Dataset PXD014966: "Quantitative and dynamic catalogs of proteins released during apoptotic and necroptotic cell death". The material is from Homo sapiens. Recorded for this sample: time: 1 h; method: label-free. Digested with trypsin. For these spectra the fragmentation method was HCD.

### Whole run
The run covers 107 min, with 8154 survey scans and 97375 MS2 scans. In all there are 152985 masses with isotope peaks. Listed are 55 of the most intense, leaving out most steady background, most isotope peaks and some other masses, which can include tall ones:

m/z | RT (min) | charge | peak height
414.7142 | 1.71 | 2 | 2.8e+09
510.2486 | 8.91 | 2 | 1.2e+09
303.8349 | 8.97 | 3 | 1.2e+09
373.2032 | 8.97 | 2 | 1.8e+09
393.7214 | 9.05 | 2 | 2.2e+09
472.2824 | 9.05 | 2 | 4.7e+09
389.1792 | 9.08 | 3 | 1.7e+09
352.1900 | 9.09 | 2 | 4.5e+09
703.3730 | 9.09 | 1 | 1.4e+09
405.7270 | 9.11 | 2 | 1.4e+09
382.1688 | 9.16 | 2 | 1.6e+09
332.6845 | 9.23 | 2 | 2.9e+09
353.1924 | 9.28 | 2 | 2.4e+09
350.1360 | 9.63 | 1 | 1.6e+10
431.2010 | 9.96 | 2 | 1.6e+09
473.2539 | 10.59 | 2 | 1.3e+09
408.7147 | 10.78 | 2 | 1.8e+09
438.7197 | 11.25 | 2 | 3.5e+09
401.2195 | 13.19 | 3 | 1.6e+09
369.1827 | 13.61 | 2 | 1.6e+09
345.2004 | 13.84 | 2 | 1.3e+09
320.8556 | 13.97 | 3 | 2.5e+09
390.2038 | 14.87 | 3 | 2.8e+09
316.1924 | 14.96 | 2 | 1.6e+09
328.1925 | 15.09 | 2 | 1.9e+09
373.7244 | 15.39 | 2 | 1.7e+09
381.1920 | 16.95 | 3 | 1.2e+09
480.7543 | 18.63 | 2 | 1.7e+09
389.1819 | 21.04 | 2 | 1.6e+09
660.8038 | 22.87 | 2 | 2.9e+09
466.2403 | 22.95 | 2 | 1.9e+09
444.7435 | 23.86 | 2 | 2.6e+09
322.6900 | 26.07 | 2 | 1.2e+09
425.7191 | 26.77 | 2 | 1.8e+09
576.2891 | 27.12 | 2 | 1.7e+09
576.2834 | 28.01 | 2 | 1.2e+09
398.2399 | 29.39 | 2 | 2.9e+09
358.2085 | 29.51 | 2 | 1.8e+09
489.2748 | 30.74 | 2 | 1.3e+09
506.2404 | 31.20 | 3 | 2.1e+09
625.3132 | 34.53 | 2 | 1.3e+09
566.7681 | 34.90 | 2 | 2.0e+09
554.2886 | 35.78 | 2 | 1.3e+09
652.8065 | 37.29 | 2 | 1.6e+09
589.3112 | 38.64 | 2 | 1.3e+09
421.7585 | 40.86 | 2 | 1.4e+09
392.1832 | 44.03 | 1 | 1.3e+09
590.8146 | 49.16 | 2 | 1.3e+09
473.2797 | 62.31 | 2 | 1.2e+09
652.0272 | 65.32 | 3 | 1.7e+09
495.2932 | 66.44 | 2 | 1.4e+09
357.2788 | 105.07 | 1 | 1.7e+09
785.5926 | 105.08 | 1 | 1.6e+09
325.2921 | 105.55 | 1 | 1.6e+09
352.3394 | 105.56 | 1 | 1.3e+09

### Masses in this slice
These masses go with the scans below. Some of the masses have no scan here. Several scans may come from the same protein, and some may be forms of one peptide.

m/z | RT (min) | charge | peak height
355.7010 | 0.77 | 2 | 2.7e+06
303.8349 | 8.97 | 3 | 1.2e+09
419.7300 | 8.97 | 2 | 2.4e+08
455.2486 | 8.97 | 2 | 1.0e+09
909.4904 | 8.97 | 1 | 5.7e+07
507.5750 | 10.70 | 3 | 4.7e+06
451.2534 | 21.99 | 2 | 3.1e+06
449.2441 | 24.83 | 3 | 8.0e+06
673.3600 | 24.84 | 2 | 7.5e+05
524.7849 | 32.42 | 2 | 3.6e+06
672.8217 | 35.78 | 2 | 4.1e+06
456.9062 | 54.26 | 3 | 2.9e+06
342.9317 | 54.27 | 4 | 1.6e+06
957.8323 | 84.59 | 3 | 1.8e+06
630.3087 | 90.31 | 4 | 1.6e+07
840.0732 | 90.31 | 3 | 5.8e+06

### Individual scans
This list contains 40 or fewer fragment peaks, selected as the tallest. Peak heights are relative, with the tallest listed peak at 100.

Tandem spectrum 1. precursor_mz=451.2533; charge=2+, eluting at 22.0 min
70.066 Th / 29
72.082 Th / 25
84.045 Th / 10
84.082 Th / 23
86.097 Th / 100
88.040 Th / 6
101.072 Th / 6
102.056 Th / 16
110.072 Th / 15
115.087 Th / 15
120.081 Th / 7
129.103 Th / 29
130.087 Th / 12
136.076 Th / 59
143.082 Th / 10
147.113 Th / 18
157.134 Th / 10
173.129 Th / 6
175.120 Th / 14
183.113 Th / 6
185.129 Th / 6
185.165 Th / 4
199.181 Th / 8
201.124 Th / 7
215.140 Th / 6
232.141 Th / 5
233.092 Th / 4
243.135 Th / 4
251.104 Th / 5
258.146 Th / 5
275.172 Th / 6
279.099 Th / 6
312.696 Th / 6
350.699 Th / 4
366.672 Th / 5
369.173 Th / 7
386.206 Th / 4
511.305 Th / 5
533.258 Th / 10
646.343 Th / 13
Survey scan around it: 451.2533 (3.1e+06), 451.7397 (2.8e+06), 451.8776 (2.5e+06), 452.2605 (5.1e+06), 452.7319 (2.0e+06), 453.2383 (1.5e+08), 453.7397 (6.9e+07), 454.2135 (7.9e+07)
Labelled peaks: 147.11 = y1, 275.17 = y2, 533.26 = y4, 646.34 = y5, 143.08 = b2, 129.10 = y1-H2O, 130.09 = y1-NH3, 258.15 = y2-NH3, 386.21 = y3-H2O, 115.09 = a2, 84.05 = Imm-E-H2O, 84.08 = Imm-K-NH3, 86.10 = Imm-L/I, 101.07 = Imm-Q, 102.06 = Imm-E
Proposed sequence: AAIIEEQK (prob. 99%)
Protein: Coiled-coil domain-containing protein 91 (CCDC91, Q7Z6B0)

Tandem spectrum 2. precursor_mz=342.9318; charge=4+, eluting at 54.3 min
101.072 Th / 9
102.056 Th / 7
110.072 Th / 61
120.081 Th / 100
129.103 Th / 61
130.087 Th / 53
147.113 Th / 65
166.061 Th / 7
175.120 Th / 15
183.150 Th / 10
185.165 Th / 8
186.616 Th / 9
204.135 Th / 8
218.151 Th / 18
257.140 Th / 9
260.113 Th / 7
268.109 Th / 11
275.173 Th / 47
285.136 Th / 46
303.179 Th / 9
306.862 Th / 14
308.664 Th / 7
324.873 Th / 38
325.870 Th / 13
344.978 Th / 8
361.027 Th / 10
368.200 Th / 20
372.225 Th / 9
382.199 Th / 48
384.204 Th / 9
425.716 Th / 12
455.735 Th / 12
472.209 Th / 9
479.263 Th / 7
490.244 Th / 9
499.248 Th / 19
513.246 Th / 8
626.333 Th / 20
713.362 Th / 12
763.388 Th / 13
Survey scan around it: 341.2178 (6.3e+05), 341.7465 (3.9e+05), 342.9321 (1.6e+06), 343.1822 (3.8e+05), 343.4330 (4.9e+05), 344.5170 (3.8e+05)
Labelled peaks: 147.11 = y1, 218.15 = y2, 275.17 = y3, 372.23 = y4, 186.62 = y4++, 285.14 = b2, 384.20 = b3, 513.25 = b4, 626.33 = b5, 763.39 = b6, 382.20 = b6++, 455.74 = b7++, 499.25 = b8++, 129.10 = y1-H2O, 130.09 = y1-NH3, 490.24 = b8-H2O++, 257.14 = a2, 479.26 = int(HVEL), 102.06 = Imm-E, 110.07 = Imm-H, 120.08 = Imm-F
Proposed sequence: FHVELHFSPGAK (prob. 99%)
Protein: Inositol hexakisphosphate and diphosphoinositol-pentakisphosphate kinase 2 (PPIP5K2, O43314)

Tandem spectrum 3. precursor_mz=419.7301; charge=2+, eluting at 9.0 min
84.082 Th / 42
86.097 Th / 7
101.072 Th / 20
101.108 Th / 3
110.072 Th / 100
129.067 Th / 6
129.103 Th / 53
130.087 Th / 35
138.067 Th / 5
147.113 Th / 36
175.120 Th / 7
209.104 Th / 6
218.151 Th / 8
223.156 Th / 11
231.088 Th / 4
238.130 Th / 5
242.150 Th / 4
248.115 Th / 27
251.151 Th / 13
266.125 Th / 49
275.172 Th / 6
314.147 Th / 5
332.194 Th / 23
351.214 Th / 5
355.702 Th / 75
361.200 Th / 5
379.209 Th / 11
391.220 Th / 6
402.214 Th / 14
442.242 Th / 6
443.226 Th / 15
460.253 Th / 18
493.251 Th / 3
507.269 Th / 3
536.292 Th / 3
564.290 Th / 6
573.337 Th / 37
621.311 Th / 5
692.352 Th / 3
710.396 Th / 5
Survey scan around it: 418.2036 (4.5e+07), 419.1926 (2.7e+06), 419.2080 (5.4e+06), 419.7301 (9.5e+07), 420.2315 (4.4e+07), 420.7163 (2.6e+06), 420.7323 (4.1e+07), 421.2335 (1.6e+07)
Labelled peaks: 147.11 = y1, 218.15 = y2, 275.17 = y3, 332.19 = y4, 460.25 = y5, 573.34 = y6, 710.40 = y7, 355.70 = y7++, 391.22 = y8++, 129.07 = b2, 266.13 = b3, 379.21 = b4, 507.27 = b5, 564.29 = b6, 621.31 = b7, 692.35 = b8, 129.10 = y1-H2O, 130.09 = y1-NH3, 443.23 = y5-NH3, 248.12 = b3-H2O, 361.20 = b4-H2O, 101.07 = a2, 238.13 = a3, 351.21 = a4, 536.29 = a6, 209.10 = int(AH), 223.16 = int(HL-CO), 242.15 = int(LQ), 251.15 = int(HL), 314.15 = int(QGGA), 84.08 = Imm-K-NH3, 86.10 = Imm-L/I, 101.11 = Imm-K, 110.07 = Imm-H
Proposed sequence: GAHLQGGAK (prob. 99%)
Protein: Glyceraldehyde-3-phosphate dehydrogenase (GAPDH, P04406)

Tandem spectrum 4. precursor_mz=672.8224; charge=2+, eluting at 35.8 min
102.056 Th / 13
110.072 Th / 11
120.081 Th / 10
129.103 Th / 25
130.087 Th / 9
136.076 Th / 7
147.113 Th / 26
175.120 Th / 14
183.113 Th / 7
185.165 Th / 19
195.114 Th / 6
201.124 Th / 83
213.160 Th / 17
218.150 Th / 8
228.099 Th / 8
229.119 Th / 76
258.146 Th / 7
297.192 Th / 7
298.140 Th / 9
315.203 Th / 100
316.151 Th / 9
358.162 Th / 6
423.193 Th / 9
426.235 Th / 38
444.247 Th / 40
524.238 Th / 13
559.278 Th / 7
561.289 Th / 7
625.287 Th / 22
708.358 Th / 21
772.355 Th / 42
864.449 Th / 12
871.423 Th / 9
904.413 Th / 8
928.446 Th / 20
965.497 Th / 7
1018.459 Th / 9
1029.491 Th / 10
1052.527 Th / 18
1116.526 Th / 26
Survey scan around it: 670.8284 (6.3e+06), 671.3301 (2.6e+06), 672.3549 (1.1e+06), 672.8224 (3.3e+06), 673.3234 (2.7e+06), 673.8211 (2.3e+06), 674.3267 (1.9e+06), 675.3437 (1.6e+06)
Labelled peaks: 147.11 = y1, 423.19 = y3, 524.24 = y4, 625.29 = y5, 772.36 = y6, 871.42 = y7, 928.45 = y8, 1029.49 = y9, 1116.53 = y10, 229.12 = b2, 316.15 = b3, 129.10 = y1-H2O, 130.09 = y1-NH3, 258.15 = y2-H2O, 561.29 = y5-CH4SO, 708.36 = y6-CH4SO, 864.45 = y8-CH4SO, 965.50 = y9-CH4SO, 1052.53 = y10-CH4SO, 298.14 = b3-H2O, 201.12 = a2, 102.06 = Imm-E, 120.08 = Imm-F
Proposed sequence: VESTGVFTTM[Oxidation]EK (prob. 99%)
Protein: Glyceraldehyde-3-phosphate dehydrogenase (GAPDH, P04406)

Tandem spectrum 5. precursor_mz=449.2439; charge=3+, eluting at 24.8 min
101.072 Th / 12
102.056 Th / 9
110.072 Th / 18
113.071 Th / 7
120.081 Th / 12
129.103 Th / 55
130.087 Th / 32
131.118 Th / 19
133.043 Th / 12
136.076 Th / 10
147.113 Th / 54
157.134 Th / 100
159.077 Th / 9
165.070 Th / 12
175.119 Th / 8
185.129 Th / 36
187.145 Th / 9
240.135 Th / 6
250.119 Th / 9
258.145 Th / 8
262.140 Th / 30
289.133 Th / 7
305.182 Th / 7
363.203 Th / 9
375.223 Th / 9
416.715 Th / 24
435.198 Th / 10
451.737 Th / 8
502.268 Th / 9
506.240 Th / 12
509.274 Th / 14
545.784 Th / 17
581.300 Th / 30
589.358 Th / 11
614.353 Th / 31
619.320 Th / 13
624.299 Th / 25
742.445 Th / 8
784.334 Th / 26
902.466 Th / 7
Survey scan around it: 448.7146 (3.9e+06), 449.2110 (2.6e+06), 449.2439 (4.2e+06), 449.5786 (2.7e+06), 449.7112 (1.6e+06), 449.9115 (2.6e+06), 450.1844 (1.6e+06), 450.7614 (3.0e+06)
Labelled peaks: 147.11 = y1, 614.35 = y5, 742.45 = y6, 451.74 = y7++, 502.27 = y8++, 545.78 = y9++, 581.30 = y10++, 185.13 = b2, 129.10 = y1-H2O, 130.09 = y1-NH3, 258.15 = y2-NH3, 157.13 = a2, 159.08 = int(AS), 289.13 = int(C[Carbamidomethyl]K), 101.07 = Imm-Q, 102.06 = Imm-E, 133.04 = Imm-C(cam)
Proposed sequence: ALASTC[Carbamidomethyl]KPELQK (prob. 99%)
Protein: Protein Niban 1 (NIBAN1, Q9BZQ8)

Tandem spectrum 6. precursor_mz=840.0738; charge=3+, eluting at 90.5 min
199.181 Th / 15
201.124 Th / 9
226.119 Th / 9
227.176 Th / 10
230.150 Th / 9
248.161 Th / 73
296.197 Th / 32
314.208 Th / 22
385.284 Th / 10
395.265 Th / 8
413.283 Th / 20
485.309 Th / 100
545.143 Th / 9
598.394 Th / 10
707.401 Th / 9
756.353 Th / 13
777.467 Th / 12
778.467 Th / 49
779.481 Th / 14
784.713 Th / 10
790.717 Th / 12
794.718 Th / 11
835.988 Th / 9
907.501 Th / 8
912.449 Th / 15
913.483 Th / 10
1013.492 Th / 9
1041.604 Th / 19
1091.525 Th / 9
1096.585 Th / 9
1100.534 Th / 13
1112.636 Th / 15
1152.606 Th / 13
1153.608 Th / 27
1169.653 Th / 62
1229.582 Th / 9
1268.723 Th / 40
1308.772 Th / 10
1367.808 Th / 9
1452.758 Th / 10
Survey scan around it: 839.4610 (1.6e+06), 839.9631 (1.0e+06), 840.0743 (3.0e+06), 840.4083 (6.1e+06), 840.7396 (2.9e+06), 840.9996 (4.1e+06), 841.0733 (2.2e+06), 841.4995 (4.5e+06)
Labelled peaks: 756.35 = y6, 912.45 = y8, 1013.49 = y9, 1100.53 = y10, 1229.58 = y11, 1091.53 = b10
Proposed sequence: IKWGDAGAEYVVESTGVFTTMEK (prob. 90%)
Protein: Glyceraldehyde-3-phosphate dehydrogenase (GAPDH, P04406)
Looks chimeric with: VTLVVGASQDIIPQLK/2 at m/z 841.00, with 201.12 = b2, 314.21 = b3, 485.31 = y4, 598.39 = y5, 1112.64 = y10, 1169.65 = y11, 1268.72 = y12

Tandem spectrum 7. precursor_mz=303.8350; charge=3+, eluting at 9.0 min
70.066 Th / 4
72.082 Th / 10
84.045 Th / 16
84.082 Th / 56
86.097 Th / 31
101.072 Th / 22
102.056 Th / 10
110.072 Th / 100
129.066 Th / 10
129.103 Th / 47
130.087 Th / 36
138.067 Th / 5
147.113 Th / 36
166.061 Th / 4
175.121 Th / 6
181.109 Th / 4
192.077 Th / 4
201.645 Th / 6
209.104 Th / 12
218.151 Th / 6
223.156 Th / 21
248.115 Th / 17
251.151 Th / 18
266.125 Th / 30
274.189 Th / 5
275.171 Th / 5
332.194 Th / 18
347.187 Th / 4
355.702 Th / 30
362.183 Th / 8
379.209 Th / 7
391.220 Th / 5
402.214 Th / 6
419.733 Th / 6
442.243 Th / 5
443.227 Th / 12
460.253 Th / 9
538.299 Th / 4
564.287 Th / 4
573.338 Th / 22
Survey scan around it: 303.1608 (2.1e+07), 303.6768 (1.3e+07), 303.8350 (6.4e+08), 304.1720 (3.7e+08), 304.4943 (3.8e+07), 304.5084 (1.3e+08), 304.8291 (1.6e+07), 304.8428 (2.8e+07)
Relative to scan 3, the neutral mass is about 71.04 Da heavier. The two peak together, so the shorter may have broken off the longer in the ion source. Shared peaks include scan 3's y1, y2, y3, y4, y5, y6, y7++ and y8++.
Labelled peaks: 147.11 = y1, 218.15 = y2, 275.17 = y3, 332.19 = y4, 460.25 = y5, 573.34 = y6, 355.70 = y7++, 391.22 = y8++, 419.73 = y9++, 129.07 = b2, 129.10 = y1-H2O, 130.09 = y1-NH3, 443.23 = y5-NH3, 347.19 = y7-NH3++, 101.07 = a2, 181.11 = int(AH-CO), 209.10 = int(AH), 223.16 = int(HL-CO), 251.15 = int(HL), 266.13 = int(GAH), 379.21 = int(HLQ), 84.05 = Imm-Q-NH3, 84.08 = Imm-K-NH3, 86.10 = Imm-L/I, 110.07 = Imm-H
Proposed sequence: AGAHLQGGAK (prob. 99%)
Protein: Glyceraldehyde-3-phosphate dehydrogenase (GAPDH, P04406)

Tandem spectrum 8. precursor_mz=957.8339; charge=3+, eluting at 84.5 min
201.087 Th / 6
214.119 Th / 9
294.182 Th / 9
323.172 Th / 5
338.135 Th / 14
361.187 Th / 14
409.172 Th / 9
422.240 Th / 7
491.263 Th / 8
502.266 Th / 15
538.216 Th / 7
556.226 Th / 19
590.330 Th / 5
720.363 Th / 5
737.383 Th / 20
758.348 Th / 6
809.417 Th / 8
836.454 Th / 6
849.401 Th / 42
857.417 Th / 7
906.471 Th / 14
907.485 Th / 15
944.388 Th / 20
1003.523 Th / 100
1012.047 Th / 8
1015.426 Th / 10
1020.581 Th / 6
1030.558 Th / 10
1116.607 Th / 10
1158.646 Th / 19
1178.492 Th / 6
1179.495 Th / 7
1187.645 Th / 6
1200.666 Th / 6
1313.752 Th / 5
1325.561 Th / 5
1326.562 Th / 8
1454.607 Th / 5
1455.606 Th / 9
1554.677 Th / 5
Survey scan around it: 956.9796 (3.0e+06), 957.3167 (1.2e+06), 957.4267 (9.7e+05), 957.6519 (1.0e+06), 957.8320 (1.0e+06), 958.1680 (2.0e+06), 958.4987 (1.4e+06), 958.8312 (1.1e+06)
Labelled peaks: 809.42 = y7, 906.47 = y8, 1003.52 = y9, 502.27 = y9++, 1116.61 = y10, 1187.65 = y11, 1012.05 = y19++, 1158.65 = y22++, 556.23 = b5, 849.40 = b8, 338.14 = b3-H2O, 409.17 = b4-H2O, 538.22 = b5-H2O, 201.09 = int(EA), 294.18 = int(PPV), 323.17 = int(PPQ), 422.24 = int(VPPQ)
Proposed sequence: EPEAEPPVPPQVSVEVALPPPAEHEVK (prob. 90%)
Protein: Apoptotic chromatin condensation inducer in the nucleus (ACIN1, Q9UKV3)

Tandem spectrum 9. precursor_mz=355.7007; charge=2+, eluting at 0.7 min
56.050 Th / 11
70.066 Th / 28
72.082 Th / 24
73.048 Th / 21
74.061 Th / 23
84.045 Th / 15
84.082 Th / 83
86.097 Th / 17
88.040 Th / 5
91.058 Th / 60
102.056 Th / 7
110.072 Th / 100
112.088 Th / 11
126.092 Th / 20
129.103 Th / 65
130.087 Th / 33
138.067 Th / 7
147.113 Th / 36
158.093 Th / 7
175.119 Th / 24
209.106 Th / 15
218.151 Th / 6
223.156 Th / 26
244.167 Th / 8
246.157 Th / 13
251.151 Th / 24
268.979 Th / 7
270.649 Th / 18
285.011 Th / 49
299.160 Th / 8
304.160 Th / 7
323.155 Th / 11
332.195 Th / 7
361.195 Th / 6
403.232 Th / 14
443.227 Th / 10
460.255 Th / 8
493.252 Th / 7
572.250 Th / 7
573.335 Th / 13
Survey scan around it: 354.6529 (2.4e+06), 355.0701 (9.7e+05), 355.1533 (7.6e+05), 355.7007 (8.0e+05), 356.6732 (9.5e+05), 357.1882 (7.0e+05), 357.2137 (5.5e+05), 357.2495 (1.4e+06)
Against scan 3, this peptide measures about 128.06 Da lighter. Shared peaks include scan 3's y1, y2, y4, y5 and y6. Shifted by that mass: that scan's b4 to 251.15 (b2 here), b7 to 493.25 (b5 here).
Labelled peaks: 147.11 = y1, 218.15 = y2, 332.20 = y4, 460.26 = y5, 573.34 = y6, 251.15 = b2, 493.25 = b5, 129.10 = y1-H2O, 130.09 = y1-NH3, 443.23 = y5-NH3, 361.20 = b3-H2O, 223.16 = a2, 84.05 = Imm-Q-NH3, 84.08 = Imm-K-NH3, 86.10 = Imm-L/I, 110.07 = Imm-H
Proposed sequence: HLQGGAK (prob. 99%)
Protein: Glyceraldehyde-3-phosphate dehydrogenase (GAPDH, P04406)

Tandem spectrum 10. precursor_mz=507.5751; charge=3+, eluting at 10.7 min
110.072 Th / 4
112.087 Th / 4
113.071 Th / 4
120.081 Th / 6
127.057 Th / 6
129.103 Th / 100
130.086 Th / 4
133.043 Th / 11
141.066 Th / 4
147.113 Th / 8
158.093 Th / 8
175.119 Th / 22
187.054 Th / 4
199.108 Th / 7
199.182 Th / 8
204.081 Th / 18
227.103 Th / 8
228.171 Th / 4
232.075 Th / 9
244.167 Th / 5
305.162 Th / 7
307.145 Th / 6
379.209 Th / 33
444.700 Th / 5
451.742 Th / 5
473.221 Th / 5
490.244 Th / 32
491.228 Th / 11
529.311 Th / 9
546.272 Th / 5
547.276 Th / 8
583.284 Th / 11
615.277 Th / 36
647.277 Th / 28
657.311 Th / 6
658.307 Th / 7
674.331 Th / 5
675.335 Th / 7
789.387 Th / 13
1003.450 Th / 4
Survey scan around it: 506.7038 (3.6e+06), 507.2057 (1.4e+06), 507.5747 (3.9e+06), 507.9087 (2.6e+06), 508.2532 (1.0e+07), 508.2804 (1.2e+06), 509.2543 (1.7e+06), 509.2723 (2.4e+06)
Labelled peaks: 147.11 = y1, 244.17 = y2, 529.31 = y4, 647.28 = y10++, 228.17 = b2, 129.10 = y1-H2O, 130.09 = y1-NH3, 1003.45 = y8-CH4SO, 615.28 = y10-CH4SO++, 112.09 = Imm-R-NH3
Proposed sequence: VKPEEM[Oxidation]M[Oxidation]DERPK (prob. 90%)
Protein: Apoptotic chromatin condensation inducer in the nucleus (ACIN1, Q9UKV3)

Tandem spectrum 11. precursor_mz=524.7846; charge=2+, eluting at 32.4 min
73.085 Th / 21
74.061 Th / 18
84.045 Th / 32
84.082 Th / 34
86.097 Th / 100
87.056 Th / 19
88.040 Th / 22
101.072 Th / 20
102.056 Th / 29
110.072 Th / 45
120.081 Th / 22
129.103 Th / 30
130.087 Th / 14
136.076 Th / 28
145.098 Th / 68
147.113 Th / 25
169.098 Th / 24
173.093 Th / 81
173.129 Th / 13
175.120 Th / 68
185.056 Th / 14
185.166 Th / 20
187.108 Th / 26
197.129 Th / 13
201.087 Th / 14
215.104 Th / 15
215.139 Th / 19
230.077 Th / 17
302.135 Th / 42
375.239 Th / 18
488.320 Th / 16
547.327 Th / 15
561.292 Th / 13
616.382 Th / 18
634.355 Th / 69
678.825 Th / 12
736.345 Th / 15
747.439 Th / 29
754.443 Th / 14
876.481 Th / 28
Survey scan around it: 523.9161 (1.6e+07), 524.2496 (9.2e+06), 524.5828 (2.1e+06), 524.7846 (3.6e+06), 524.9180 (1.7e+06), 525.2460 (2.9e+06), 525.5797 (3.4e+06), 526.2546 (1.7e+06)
Labelled peaks: 175.12 = y1, 547.33 = y5, 634.36 = y6, 747.44 = y7, 876.48 = y8, 173.09 = b2, 302.14 = b3, 74.06 = a1, 145.10 = a2, 201.09 = int(AE), 84.05 = Imm-E-H2O, 86.10 = Imm-L/I, 102.06 = Imm-E
Proposed sequence: TAEISSTALR (prob. 99%)
Protein: Inositol hexakisphosphate and diphosphoinositol-pentakisphosphate kinase 2 (PPIP5K2, O43314)

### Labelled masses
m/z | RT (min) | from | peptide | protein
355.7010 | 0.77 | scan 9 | HLQGGAK | GAPDH
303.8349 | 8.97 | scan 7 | AGAHLQGGAK | GAPDH
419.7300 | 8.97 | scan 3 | GAHLQGGAK | GAPDH
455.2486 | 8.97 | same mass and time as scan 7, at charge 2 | AGAHLQGGAK | GAPDH
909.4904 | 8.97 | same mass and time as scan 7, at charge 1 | AGAHLQGGAK | GAPDH
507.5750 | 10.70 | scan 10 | VKPEEM[Oxidation]M[Oxidation]DERPK | ACIN1
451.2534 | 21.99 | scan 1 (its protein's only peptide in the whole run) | AAIIEEQK | CCDC91 (rests on one peptide)
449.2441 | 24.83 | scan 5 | ALASTC[Carbamidomethyl]KPELQK | NIBAN1
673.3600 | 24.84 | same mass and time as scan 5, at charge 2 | ALASTC[Carbamidomethyl]KPELQK | NIBAN1
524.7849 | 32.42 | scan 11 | TAEISSTALR | PPIP5K2
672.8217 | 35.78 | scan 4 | VESTGVFTTM[Oxidation]EK | GAPDH
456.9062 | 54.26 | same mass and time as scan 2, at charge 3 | FHVELHFSPGAK | PPIP5K2
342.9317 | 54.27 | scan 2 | FHVELHFSPGAK | PPIP5K2
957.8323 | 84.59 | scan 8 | EPEAEPPVPPQVSVEVALPPPAEHEVK | ACIN1
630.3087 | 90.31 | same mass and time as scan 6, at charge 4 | IKWGDAGAEYVVESTGVFTTMEK | GAPDH
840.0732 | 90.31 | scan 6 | IKWGDAGAEYVVESTGVFTTMEK | GAPDH

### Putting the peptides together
- Scans 2 and 11: 2 peptides of Inositol hexakisphosphate and diphosphoinositol-pentakisphosphate kinase 2 (PPIP5K2, O43314). These scans cover residues 887-898 and 1161-1170 of its 1243 residues.
- Scans 3, 4, 6, 7 and 9: 5 peptides of Glyceraldehyde-3-phosphate dehydrogenase (GAPDH, P04406). These scans cover residues 85-117 of its 335 residues.
- Scans 8 and 10: 2 peptides of Apoptotic chromatin condensation inducer in the nucleus (ACIN1, Q9UKV3). These scans cover residues 314-325 and 943-969 of its 1341 residues.